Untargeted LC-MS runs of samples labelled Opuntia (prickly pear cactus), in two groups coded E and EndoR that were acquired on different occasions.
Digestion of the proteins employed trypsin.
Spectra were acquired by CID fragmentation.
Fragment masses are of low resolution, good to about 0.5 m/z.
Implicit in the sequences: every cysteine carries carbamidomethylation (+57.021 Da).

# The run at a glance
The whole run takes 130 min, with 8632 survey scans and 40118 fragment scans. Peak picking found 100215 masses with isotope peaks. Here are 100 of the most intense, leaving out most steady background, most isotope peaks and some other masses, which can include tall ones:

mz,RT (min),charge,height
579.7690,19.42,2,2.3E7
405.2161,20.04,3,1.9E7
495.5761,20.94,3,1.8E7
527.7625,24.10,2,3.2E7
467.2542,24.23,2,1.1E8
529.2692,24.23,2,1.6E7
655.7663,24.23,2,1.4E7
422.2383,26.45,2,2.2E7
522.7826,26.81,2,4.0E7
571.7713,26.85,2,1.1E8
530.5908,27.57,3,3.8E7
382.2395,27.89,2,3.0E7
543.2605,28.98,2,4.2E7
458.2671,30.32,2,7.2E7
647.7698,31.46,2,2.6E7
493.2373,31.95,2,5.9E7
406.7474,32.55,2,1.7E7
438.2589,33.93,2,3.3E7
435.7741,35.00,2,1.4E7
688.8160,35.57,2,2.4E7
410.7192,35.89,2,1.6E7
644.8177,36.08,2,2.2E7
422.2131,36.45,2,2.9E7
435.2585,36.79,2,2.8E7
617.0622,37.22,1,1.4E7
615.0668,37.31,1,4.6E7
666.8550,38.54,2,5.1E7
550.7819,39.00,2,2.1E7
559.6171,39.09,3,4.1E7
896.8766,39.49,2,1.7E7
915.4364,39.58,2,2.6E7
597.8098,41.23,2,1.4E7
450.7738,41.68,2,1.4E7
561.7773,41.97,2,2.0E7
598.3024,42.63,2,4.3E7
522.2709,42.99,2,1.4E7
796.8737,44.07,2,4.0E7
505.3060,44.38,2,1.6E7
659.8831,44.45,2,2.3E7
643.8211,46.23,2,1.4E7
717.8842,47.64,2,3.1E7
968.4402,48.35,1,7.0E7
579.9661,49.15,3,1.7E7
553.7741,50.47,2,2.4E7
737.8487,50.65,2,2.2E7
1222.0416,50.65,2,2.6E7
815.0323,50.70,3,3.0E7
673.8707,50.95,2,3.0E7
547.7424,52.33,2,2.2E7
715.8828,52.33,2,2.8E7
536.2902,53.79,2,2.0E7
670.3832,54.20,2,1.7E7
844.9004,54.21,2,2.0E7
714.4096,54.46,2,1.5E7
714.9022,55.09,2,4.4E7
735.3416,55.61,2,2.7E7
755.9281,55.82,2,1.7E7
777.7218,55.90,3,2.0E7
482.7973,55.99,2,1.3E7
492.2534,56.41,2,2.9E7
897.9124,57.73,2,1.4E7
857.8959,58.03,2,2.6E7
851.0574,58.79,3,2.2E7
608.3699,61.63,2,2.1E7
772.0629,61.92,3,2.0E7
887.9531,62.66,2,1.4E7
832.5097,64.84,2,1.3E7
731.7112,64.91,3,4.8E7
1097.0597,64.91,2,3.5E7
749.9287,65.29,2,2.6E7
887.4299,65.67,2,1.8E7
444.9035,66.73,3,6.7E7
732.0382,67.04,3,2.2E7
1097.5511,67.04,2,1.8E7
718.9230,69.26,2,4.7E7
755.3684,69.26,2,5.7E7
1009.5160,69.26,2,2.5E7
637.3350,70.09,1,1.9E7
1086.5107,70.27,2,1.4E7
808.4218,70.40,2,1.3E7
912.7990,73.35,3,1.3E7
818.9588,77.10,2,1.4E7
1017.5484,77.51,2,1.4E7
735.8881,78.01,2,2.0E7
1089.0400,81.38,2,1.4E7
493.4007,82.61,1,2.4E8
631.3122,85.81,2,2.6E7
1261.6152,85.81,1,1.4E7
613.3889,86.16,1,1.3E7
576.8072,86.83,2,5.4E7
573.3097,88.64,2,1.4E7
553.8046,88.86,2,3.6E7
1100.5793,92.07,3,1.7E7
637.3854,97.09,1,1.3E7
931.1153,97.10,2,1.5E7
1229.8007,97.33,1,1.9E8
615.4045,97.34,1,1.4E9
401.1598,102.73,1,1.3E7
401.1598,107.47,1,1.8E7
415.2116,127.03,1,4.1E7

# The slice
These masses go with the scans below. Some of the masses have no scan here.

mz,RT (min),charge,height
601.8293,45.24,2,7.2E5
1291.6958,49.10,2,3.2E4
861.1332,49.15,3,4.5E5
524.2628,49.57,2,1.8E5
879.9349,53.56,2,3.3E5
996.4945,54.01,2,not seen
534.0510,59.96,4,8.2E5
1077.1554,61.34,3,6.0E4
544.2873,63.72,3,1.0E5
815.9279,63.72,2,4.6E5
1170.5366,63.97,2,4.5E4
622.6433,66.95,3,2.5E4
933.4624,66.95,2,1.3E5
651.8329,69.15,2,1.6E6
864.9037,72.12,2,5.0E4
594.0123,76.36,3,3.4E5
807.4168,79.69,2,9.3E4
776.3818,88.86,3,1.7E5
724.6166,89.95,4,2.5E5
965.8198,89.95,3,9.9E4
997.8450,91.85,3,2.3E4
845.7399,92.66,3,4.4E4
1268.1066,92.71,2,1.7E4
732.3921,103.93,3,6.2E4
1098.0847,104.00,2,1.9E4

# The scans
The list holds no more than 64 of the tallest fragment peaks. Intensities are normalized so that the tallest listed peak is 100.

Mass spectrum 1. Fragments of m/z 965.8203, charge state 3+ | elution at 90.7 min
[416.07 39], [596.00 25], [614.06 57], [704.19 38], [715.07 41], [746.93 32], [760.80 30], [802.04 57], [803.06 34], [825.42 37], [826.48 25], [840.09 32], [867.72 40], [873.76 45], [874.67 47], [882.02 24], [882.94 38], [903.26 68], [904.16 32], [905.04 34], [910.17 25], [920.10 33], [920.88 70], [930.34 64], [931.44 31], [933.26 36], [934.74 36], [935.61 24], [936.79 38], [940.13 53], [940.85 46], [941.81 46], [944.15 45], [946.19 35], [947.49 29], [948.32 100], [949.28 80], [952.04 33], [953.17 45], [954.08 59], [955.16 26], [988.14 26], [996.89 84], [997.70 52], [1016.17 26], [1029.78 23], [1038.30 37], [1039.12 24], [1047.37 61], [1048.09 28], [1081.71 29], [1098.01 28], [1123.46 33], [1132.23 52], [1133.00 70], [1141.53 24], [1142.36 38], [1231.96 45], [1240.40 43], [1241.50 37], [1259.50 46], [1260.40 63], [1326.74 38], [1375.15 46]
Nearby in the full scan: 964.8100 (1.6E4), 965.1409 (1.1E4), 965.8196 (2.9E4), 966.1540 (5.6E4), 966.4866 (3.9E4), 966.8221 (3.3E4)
Annotated peaks: {"b17++": 996.89, "y9": 903.26, "b11": 1260.40, "b18++": 1047.37, "y8": 802.04, "y6": 614.06, "b16++": 940.13, "b25++": 1375.15, "y23++": 1259.50, "y24+++ or b15-H2O++": 873.76, "b22++": 1240.40, "y7": 715.07, "y4": 416.07, "b15++": 882.94, "b12++": 704.19, "b14++": 825.42, "y8 isotope": 803.06, "b10": 1123.46, "y9 isotope": 904.16, "b13++": 760.80, "b19-H2O++": 1081.71, "y20++": 1098.01, "y10": 1016.17, "y6-H2O": 596.00, "b20++": 1141.53, "y19++": 1029.78}
Best candidate: FETPLLHALTHFLEDDLTSTPTPGDK
Confidence in the match: 0.50
Other contenders: FETPLLHALTHFLEDDITSTPTPGDK - 0.50
These differ only by I and L, which have the same mass.

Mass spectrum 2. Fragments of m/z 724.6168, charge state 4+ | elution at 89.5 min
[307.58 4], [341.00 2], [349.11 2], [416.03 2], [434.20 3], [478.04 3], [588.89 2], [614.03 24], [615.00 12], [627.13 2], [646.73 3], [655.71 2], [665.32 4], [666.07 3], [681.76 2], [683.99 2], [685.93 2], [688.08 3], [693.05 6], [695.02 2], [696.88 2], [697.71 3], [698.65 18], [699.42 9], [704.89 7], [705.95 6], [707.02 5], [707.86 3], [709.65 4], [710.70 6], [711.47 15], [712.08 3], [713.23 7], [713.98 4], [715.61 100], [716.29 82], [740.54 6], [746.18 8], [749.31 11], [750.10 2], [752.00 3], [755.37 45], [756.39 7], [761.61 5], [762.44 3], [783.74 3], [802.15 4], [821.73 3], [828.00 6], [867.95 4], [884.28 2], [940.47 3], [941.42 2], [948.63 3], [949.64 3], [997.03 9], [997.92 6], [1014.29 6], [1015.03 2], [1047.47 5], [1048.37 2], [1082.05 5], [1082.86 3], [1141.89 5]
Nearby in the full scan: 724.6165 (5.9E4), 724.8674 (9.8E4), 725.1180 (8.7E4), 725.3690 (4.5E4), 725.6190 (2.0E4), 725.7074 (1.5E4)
Annotated peaks: {"y7": 715.61, "y6": 614.03, "b18+++": 698.65, "y6 isotope": 615.00, "b17++": 997.03, "b16++": 940.47}
Best candidate: FETPLLHALTHFLEDDLTSTPTPGDK
Confidence in the match: 0.30
Other contenders: FETPLLHALTHFLEDDITSTPTPGDK - 0.30
These differ only by I and L, which have the same mass.

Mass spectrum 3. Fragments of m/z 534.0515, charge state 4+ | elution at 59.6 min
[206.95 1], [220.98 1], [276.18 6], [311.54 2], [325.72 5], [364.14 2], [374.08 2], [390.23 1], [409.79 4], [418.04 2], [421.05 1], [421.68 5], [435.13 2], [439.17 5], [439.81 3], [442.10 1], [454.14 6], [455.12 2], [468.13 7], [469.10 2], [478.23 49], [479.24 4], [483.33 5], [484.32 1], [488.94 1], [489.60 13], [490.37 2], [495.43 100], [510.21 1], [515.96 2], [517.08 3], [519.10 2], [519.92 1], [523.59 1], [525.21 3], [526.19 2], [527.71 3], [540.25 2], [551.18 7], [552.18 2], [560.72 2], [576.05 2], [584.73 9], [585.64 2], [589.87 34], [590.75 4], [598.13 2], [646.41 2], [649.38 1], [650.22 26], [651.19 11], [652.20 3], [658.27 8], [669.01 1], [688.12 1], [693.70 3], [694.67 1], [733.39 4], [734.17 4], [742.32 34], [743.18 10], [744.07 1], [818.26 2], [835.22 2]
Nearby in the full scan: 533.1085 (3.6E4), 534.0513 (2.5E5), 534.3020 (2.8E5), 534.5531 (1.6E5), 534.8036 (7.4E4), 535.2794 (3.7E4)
Annotated peaks: {"y15+++": 495.43, "y10++": 478.23, "y15++": 742.32, "b11++": 589.87, "b6": 650.22, "y15-NH3+++ or y15-H2O+++": 489.60, "b6 isotope": 651.19, "y12++": 584.73, "y13++": 658.27, "b5": 551.18, "b4": 454.14, "y11++": 527.71, "y14++": 693.70, "b4 isotope": 455.12, "b12++": 646.41, "b8": 818.26, "b5 isotope": 552.18}
Best candidate: KLVLPVPAFNVIN[+0.9840]GGSHAGNK
Confidence in the match: 0.95

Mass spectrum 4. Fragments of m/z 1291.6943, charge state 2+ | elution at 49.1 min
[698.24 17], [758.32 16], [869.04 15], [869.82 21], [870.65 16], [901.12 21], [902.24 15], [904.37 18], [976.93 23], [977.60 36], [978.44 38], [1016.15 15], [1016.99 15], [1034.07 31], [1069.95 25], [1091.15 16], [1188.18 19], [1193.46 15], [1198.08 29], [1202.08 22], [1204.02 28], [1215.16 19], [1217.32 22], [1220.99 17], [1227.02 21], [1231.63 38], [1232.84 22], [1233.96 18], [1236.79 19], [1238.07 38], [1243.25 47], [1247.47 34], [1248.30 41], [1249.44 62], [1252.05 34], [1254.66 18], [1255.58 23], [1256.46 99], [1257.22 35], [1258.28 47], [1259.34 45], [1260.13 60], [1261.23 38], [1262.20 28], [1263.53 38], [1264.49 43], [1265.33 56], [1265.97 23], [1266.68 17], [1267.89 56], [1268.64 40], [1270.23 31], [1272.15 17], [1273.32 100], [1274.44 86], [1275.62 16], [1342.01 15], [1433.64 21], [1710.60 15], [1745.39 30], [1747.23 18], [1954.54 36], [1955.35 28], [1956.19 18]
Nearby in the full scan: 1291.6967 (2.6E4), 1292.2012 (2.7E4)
Annotated peaks: {"y13": 1256.46, "y20++": 977.60, "y21++": 1034.07, "y8": 758.32}
Best candidate: SSGGILLPTTAQAKPQSGEVVAVGEGK isolated at M+1
Confidence in the match: 0.60

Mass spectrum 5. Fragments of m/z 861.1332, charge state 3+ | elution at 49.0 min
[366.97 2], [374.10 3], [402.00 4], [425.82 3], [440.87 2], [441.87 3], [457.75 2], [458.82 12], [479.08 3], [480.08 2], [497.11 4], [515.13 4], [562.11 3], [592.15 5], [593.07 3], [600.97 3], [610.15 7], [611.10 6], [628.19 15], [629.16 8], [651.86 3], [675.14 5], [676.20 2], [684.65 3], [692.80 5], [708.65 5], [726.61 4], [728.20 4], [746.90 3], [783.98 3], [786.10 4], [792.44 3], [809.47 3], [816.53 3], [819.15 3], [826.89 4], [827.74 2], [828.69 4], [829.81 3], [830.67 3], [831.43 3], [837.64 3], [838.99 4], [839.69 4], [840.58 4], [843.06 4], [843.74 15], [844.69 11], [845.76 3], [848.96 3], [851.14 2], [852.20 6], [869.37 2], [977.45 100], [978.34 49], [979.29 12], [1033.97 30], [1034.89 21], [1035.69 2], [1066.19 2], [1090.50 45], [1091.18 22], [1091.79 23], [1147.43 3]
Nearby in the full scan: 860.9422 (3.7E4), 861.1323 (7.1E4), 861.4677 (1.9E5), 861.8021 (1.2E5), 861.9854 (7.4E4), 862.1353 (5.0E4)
Annotated peaks: {"y20++": 977.45, "y22++": 1090.50, "y21++": 1033.97, "b7": 628.19, "b7 isotope": 629.16, "y16++": 792.44}
Best candidate: SSGGILLPTTAQAKPQSGEVVAVGEGK
Confidence in the match: 0.90

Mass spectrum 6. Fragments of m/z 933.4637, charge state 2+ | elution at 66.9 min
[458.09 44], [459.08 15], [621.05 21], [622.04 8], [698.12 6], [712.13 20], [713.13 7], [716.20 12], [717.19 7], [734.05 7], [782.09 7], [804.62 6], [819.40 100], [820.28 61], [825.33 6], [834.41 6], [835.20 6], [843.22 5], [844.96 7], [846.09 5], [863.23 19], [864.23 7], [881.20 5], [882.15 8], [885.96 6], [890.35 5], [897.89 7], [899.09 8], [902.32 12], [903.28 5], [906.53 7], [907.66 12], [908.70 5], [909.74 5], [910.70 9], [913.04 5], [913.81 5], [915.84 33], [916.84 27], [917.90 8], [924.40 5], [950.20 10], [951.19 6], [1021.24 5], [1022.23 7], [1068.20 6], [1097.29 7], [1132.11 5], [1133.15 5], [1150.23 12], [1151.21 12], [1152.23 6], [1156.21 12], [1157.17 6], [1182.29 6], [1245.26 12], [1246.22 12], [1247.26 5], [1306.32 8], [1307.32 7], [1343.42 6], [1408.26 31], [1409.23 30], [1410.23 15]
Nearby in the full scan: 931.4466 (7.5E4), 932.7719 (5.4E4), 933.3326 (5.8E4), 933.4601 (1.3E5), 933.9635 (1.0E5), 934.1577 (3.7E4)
Annotated peaks: {"y15++": 819.40, "y4": 458.09, "b13": 1408.26, "b13 isotope": 1409.23, "y5": 621.05, "y7": 863.23, "y4 isotope": 459.08, "b12": 1245.26, "y10": 1150.23, "b12 isotope": 1246.22, "b7": 716.20, "y8": 950.20, "y5 isotope": 622.04, "y12": 1306.32, "y7 isotope": 864.23, "y12 isotope": 1307.32, "y6": 734.05, "y8 isotope": 951.19, "b7-H2O": 698.12, "y9": 1021.24, "p-H2O++": 924.40}
Best candidate: IDPSFGVEASELYPDVK
Confidence in the match: 0.99

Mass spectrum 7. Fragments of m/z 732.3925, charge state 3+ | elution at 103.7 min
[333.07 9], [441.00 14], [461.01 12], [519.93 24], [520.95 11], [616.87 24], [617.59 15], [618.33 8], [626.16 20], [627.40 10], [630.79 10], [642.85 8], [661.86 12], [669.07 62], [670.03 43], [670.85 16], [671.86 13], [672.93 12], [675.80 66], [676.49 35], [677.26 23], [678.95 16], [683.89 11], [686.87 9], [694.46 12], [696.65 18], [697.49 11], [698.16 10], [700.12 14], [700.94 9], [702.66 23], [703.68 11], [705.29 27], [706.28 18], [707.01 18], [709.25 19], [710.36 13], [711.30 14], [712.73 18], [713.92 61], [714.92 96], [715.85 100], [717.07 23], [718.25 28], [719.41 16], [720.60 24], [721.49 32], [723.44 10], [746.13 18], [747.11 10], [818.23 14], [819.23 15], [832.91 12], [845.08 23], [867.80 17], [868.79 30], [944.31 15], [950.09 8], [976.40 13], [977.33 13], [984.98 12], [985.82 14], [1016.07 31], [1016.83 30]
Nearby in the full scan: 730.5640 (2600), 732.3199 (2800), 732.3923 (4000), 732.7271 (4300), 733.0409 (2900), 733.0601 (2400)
Annotated peaks: {"b13++": 675.80, "b20-H2O++": 1016.07, "y19++": 984.98, "y3": 333.07}
Best candidate: LLAADSDFFASLVVDAVQSVK
Confidence in the match: 0.90

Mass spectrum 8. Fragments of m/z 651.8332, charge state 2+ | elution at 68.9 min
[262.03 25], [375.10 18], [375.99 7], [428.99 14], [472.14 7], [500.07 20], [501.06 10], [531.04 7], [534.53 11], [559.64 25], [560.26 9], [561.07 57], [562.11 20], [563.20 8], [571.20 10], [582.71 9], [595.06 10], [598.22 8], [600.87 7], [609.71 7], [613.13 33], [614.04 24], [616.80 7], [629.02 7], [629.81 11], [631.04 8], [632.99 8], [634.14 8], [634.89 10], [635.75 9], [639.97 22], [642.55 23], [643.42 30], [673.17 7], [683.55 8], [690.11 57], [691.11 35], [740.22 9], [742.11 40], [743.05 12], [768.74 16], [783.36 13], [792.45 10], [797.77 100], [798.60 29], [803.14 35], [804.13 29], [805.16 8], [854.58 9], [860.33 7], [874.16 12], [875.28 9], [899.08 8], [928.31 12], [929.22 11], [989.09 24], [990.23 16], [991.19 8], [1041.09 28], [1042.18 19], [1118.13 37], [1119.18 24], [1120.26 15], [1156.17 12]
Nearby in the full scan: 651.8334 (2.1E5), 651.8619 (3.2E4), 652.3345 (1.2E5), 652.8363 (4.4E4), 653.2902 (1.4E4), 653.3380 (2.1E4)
Annotated peaks: {"y5": 690.11, "y4": 561.07, "b7": 742.11, "y9": 1118.13, "y6": 803.14, "b6": 613.13, "p-NH3++": 643.42, "y9++": 559.64, "y2": 262.03, "y9 isotope": 1119.18, "y8": 989.09, "p-H2O++": 642.55, "y4 isotope": 562.11, "b5": 500.07, "y3": 375.10, "y8 isotope": 990.23, "b4": 428.99, "y7": 874.16, "b8": 928.31, "b10": 1156.17, "b7 isotope": 743.05, "b6-H2O": 595.06, "y5-NH3": 673.17, "a5": 472.14}
Best candidate: AIEDAIEWLDK
Confidence in the match: 0.99

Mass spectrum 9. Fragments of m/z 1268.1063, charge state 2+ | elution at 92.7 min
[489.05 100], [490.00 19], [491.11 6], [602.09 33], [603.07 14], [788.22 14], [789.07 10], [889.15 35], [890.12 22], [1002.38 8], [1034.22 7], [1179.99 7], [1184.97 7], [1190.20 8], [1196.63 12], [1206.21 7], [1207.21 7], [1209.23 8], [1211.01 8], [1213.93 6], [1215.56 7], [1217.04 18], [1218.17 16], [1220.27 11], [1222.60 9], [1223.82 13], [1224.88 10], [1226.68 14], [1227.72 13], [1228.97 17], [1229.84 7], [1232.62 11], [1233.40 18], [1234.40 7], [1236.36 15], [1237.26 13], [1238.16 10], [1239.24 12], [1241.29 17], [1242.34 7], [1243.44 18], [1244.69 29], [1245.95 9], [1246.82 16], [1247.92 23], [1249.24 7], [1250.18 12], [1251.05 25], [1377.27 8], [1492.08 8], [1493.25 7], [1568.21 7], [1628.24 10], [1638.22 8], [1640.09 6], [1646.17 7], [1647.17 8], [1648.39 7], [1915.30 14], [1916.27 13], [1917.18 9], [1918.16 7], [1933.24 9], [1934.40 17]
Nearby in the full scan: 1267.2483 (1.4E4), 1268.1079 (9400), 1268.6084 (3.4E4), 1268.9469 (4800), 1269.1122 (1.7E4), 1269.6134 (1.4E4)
Annotated peaks: {"y4": 489.05, "y7": 889.15, "y5": 602.09, "y7 isotope": 890.12, "y4 isotope": 490.00, "y6": 788.22, "y8": 1002.38}
Best candidate: YFNPVYLFDEGSTITWIPCGR
Confidence in the match: 0.90

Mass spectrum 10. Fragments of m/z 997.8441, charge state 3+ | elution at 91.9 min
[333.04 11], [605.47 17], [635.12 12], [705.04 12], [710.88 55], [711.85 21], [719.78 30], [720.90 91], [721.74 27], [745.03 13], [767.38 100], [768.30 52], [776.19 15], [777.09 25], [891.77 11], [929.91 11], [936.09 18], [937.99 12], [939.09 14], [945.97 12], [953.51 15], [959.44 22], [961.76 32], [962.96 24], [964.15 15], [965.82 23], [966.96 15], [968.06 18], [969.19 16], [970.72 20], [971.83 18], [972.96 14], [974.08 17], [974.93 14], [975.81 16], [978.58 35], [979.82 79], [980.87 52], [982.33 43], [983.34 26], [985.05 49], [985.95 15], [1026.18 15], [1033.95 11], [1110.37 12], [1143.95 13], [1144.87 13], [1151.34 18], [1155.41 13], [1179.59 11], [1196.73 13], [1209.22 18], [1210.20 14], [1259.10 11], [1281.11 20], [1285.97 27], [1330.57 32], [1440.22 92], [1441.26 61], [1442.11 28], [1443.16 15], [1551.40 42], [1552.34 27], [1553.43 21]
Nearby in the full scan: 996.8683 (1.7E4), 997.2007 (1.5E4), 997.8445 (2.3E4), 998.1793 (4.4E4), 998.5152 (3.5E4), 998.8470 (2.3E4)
Annotated peaks: {"b14-H2O++": 767.38, "y14": 1440.22, "y14++": 720.90, "y14 isotope": 1441.26, "b14": 1551.40, "b25++": 1330.57, "b14 isotope": 1552.34, "y15++": 777.09, "b11": 1209.22, "y8 or b14++": 776.19, "y10": 1026.18, "y9": 939.09, "b11 isotope": 1210.20, "y11": 1155.41, "b21++": 1143.95, "b10": 1110.37, "y7": 705.04, "y17++": 891.77, "b23++": 1259.10, "y3": 333.04}
Best candidate: IPDILFNPSLVQTIPGMESYAETAASAR
Confidence in the match: 0.90

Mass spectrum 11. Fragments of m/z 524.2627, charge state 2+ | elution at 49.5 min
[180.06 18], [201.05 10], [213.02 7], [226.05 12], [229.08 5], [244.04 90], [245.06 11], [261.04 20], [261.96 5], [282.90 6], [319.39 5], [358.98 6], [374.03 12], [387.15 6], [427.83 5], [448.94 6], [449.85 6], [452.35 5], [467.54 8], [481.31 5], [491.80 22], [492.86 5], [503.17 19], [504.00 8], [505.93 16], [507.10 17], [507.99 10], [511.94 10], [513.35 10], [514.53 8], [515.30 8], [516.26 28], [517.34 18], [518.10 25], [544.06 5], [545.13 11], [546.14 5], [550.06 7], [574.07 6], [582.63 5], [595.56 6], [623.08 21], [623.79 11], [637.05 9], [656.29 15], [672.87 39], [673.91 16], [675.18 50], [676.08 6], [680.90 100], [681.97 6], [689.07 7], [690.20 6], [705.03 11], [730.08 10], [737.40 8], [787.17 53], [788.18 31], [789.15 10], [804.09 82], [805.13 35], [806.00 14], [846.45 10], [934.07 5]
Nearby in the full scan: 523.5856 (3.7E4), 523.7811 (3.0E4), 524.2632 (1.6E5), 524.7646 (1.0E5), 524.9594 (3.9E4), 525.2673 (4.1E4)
Annotated peaks: {"y2": 244.04, "b6": 804.09, "y6": 787.17, "b6 isotope": 805.13, "y6 isotope": 788.18, "b2": 261.04, "b4": 503.17, "b3": 374.03, "y2-H2O": 226.05, "y4": 545.13, "p-H2O++": 515.30, "b4 isotope": 504.00, "y7++": 467.54, "b5": 689.07, "y3": 358.98, "y4 isotope": 546.14}
Best candidate: IM[+15.9949]LEWDPK
Confidence in the match: 0.99

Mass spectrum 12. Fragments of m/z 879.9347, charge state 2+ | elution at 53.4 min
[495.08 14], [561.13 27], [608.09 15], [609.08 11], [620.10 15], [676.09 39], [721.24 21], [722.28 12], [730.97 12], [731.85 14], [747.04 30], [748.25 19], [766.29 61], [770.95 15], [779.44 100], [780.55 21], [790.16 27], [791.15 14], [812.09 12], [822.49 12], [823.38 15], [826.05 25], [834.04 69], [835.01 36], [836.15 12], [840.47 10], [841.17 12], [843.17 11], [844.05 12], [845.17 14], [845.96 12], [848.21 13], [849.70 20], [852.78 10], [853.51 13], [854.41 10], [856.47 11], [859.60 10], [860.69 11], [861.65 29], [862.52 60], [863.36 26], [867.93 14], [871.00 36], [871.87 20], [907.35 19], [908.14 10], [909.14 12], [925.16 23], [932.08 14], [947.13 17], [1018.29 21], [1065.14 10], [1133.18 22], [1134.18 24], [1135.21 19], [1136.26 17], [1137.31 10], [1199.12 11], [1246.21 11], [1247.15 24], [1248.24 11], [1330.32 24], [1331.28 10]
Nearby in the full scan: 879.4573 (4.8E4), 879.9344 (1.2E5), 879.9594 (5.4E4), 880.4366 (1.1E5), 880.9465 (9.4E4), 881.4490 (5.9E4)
Annotated peaks: {"y16++": 779.44, "y9": 834.04, "y7": 676.09, "p-H2O++": 871.00, "y9 isotope": 835.01, "y8": 747.04, "y6": 561.13, "b9": 925.16, "y12": 1133.18, "y11": 1018.29, "y10": 947.13, "b6-H2O": 608.09, "b5-H2O": 495.08, "b8": 812.09, "y13": 1246.21}
Best candidate: NSPTIIDALSADGSGGQR
Confidence in the match: 0.99

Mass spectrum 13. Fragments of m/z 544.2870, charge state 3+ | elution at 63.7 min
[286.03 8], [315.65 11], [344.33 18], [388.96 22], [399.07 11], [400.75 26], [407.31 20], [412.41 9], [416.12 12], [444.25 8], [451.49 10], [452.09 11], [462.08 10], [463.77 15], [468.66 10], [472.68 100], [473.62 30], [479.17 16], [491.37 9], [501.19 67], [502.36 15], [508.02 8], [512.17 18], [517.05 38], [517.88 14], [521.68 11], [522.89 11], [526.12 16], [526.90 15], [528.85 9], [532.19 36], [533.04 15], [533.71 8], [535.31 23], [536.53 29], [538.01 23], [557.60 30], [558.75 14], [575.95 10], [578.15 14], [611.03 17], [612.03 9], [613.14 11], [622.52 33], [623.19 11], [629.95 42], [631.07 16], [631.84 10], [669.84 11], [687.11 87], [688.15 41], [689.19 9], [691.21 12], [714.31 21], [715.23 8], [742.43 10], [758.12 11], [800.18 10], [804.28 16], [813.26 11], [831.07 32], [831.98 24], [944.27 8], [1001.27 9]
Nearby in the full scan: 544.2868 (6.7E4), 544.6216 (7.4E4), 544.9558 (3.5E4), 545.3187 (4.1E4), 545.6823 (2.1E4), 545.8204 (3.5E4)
Annotated peaks: {"b8++": 472.68, "y7 or y13++": 687.11, "b9++": 501.19, "y6": 629.95, "y5": 517.05, "b7": 831.07, "b10++ or y11++": 557.60, "y8++": 400.75, "y4 or b3": 388.96, "b13++": 714.31, "b7++": 416.12, "y8": 800.18, "b9": 1001.27, "b8": 944.27}
Best candidate: QEMELSLIGLQNAGK
Confidence in the match: 0.99

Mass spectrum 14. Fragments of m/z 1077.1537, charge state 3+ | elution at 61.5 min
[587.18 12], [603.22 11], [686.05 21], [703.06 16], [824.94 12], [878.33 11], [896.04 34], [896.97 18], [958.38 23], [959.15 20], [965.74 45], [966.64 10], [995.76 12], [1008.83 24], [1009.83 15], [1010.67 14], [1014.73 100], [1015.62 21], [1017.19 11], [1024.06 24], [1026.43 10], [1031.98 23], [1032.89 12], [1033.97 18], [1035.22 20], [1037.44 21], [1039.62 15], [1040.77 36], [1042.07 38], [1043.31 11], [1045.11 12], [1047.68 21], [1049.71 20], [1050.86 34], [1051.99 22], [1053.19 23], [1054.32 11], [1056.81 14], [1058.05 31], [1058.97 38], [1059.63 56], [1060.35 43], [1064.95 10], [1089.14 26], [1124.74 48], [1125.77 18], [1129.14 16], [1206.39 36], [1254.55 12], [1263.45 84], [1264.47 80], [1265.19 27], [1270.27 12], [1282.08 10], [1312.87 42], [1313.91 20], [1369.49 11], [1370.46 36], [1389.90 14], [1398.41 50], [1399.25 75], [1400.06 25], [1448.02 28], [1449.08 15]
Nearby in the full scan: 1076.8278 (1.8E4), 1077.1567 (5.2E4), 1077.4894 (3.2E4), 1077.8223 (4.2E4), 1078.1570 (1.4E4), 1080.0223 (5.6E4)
Annotated peaks: {"y21++": 1263.45, "y24++": 1398.41, "y19++": 1124.74, "y25+++": 965.74, "y22++": 1312.87, "y20++": 1206.39, "y23++ or b24++": 1370.46, "y25++": 1448.02, "y18++": 1089.14, "y16++": 958.38}
Best candidate: SVFVGNVDYACTPEEVQQHFQSCGTVNR isolated at M+1
Confidence in the match: 0.80
Other contenders: SVFVGN[+0.9840]VDYACTPEEVQQHFQSCGTVNR - 0.10
The extra dalton could be deamidation or an isotope peak.

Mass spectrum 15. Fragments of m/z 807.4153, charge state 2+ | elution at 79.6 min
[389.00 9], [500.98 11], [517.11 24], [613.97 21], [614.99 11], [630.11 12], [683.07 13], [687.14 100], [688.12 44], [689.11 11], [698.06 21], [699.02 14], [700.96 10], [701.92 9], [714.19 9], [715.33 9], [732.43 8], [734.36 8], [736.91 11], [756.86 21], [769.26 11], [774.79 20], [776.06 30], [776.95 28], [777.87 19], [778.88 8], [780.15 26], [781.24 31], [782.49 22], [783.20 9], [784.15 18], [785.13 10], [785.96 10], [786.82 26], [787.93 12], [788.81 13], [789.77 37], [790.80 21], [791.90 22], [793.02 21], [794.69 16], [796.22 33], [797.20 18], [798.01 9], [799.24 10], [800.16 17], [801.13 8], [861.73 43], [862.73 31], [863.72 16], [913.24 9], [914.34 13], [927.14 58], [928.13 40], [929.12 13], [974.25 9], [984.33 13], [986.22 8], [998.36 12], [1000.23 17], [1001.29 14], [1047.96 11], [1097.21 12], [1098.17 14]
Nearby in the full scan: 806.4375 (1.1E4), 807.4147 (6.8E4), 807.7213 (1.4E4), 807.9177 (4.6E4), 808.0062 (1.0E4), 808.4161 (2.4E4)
Compared with scan 13, this peptide measures about 17.02 Da lighter. The peaks in common include scan 13's y5, y6 and y8. Shifted by that mass: that scan's b8 to 927.14, b9 to 984.33.
Annotated peaks: {"y7": 687.14, "b8": 927.14, "y7 isotope": 688.12, "b8 isotope": 928.13, "b7-H2O": 796.22, "y5": 517.11, "b5": 613.97, "b7-H2O isotope": 797.20, "y8": 800.16, "y10": 1000.23, "y10 isotope": 1001.29, "b6-H2O": 683.07, "b9": 984.33, "y6": 630.11, "b10": 1097.21, "b4": 500.98, "b6": 700.96, "y4": 389.00, "y9": 913.24, "y8 isotope": 801.13}
Best candidate: [-17.0265]-QEMELSLIGLQNAGK
Confidence in the match: 0.99

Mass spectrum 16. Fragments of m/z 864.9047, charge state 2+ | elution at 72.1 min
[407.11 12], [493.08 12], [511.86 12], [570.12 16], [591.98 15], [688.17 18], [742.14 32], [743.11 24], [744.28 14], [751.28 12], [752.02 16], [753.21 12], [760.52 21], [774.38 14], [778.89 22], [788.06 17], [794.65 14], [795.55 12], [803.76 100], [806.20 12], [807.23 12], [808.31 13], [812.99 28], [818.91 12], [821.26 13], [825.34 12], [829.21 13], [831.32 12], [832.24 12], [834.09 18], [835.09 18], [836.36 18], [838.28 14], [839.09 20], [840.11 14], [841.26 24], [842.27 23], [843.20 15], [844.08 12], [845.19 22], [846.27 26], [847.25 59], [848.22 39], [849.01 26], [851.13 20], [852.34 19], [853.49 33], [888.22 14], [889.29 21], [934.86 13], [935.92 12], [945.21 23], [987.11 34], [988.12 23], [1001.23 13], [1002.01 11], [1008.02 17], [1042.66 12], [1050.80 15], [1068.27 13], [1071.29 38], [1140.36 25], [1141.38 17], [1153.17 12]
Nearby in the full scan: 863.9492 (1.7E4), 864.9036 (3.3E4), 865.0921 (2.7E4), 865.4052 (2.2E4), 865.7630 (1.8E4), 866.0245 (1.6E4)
Annotated peaks: {"b9": 987.11, "y6": 742.14, "y7": 812.99, "b9 isotope": 988.12, "b7": 788.06, "y4": 570.12, "y14++": 808.31, "y3": 407.11, "b5-H2O": 511.86}
Best candidate: [+42.0106]-AISSEEEQAGDYLFK
Confidence in the match: 0.55
Other contenders: RGNGAGTCDIEERHR isolated at M+1 - 0.05
More than one peptide fits the precursor and some of the fragments.

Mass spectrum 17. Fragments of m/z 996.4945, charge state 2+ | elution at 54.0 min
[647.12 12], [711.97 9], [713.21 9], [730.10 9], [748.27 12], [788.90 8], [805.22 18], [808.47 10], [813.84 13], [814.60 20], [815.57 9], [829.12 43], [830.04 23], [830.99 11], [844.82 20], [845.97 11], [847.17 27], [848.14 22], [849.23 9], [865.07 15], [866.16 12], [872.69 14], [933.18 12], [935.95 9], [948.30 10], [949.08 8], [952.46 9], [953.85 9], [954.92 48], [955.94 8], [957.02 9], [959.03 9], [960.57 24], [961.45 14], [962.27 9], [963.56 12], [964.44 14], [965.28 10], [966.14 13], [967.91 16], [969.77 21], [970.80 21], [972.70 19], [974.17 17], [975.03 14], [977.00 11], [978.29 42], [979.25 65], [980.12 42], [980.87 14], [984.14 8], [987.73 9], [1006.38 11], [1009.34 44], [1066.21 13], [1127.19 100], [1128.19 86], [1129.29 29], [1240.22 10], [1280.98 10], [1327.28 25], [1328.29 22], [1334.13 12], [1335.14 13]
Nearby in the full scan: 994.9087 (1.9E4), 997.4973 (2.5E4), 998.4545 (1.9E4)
Annotated peaks: {"y10": 1127.19, "y10 isotope": 1128.19, "b8-H2O": 847.17, "y12": 1327.28, "y12 isotope": 1328.29, "b8": 865.07, "b6-H2O": 647.12, "y11": 1240.22}
Best candidate: FTDTTVSIPNQGVQGWNK
Confidence in the match: 0.90

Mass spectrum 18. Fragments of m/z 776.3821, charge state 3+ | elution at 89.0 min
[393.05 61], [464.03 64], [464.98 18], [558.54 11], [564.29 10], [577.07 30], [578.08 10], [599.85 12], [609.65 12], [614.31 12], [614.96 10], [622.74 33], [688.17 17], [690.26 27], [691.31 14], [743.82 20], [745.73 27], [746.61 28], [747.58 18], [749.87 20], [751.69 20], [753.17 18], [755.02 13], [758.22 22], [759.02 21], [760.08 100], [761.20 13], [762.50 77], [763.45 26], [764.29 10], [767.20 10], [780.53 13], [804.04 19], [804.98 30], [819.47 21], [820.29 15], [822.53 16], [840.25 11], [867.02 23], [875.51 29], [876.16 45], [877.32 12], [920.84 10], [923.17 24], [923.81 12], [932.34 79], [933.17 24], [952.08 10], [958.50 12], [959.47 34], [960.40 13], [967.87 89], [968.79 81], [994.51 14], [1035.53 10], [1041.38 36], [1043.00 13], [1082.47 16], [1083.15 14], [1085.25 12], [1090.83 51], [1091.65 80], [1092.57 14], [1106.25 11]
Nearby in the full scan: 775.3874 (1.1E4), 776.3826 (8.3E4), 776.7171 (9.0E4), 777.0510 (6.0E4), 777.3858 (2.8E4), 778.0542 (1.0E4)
Annotated peaks: {"b17++": 967.87, "b16++": 932.34, "y13++": 762.50, "y4": 464.03, "y3": 393.05, "b19++": 1090.83, "b15++": 876.16, "b18++": 1041.38, "b11++": 622.74, "y5": 577.07, "b13++": 745.73, "y6": 690.26, "b14++ or y7-H2O": 819.47, "y4 isotope": 464.98, "b12++": 688.17, "y6 isotope": 691.31, "y16++": 920.84, "y5 isotope": 578.08}
Best candidate: KQDDGPYPTELMDFLIAM[+15.9949]VK
Confidence in the match: 0.99

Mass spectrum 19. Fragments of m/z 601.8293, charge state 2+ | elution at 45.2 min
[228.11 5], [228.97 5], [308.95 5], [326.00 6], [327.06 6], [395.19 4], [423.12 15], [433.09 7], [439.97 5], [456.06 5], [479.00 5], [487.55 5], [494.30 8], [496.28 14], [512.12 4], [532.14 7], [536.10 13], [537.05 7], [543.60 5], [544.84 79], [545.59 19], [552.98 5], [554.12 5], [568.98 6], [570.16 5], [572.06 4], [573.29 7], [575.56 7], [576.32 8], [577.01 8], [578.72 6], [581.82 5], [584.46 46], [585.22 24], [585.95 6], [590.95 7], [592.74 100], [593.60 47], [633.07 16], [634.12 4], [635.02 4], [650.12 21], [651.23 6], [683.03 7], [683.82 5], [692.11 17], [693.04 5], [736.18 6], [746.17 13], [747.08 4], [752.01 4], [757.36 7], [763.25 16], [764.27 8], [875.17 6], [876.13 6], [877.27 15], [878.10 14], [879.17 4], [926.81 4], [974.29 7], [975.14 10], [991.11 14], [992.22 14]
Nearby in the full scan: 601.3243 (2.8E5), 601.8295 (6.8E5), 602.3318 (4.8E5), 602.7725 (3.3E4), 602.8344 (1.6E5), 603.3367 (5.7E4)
Annotated peaks: {"p-H2O++": 592.74, "y9++": 544.84, "y5 or b6-NH3": 650.12, "y6": 763.25, "y5-NH3": 633.07, "y3": 423.12, "y7": 877.27, "y8++": 496.28, "y4": 536.10, "y6-NH3": 746.17, "y6 isotope": 764.27, "y8-NH3": 974.29, "b3": 326.00, "b4": 439.97, "b5": 552.98, "b3-NH3": 308.95, "y5-NH3 isotope": 634.12, "y6-NH3 isotope": 747.08}
Best candidate: NPNNLNLYLK
Confidence in the match: 0.99

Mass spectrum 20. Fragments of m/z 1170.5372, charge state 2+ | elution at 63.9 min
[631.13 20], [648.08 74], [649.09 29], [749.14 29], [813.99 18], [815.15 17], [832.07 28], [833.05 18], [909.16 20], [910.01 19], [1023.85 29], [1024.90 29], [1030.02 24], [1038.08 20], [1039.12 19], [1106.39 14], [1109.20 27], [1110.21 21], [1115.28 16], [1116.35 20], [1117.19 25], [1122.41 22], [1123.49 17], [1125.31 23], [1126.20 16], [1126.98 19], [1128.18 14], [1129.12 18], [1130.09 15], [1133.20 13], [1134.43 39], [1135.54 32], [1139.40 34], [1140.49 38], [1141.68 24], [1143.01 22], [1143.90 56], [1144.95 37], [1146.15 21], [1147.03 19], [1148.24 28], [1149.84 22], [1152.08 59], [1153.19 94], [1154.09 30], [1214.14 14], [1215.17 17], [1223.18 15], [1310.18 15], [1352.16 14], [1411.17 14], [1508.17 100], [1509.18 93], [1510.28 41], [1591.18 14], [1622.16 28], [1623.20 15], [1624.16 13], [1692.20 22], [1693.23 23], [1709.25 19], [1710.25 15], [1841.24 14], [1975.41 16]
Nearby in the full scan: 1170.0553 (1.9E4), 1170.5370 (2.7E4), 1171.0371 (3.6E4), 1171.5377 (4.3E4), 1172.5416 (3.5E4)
Annotated peaks: {"y6": 648.08, "y7": 749.14, "y6 isotope": 649.09, "b8": 832.07, "y10": 1109.20, "b11": 1117.19, "y10 isotope": 1110.21, "b6": 631.13, "y9": 1038.08, "y8": 909.16, "b8 isotope": 833.05, "y11": 1223.18, "y12": 1310.18}
Best candidate: PAIFAMSNPTSNAECTPADAFK
Confidence in the match: 0.99

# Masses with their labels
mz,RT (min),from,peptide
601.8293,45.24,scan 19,NPNNLNLYLK
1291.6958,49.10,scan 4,SSGGILLPTTAQAKPQSGEVVAVGEGK isolated at M+1 (uncertain)
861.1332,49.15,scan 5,SSGGILLPTTAQAKPQSGEVVAVGEGK
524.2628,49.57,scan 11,IM[+15.9949]LEWDPK
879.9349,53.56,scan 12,NSPTIIDALSADGSGGQR
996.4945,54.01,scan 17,FTDTTVSIPNQGVQGWNK
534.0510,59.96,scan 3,KLVLPVPAFNVIN[+0.9840]GGSHAGNK
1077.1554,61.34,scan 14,SVFVGNVDYACTPEEVQQHFQSCGTVNR isolated at M+1 (uncertain)
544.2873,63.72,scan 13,QEMELSLIGLQNAGK
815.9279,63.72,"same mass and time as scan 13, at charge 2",QEMELSLIGLQNAGK
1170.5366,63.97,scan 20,PAIFAMSNPTSNAECTPADAFK
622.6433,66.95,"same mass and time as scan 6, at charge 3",IDPSFGVEASELYPDVK
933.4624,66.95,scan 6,IDPSFGVEASELYPDVK
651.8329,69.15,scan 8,AIEDAIEWLDK
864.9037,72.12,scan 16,[+42.0106]-AISSEEEQAGDYLFK (uncertain)
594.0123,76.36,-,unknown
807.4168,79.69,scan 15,[-17.0265]-QEMELSLIGLQNAGK
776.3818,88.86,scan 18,KQDDGPYPTELMDFLIAM[+15.9949]VK
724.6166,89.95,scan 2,FETPLLHALTHFLEDDLTSTPTPGDK (only a guess)
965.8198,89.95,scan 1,FETPLLHALTHFLEDDLTSTPTPGDK (I or L uncertain)
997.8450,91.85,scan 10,IPDILFNPSLVQTIPGMESYAETAASAR
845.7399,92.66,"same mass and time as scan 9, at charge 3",YFNPVYLFDEGSTITWIPCGR
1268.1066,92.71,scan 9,YFNPVYLFDEGSTITWIPCGR
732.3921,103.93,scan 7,LLAADSDFFASLVVDAVQSVK
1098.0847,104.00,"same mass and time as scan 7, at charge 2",LLAADSDFFASLVVDAVQSVK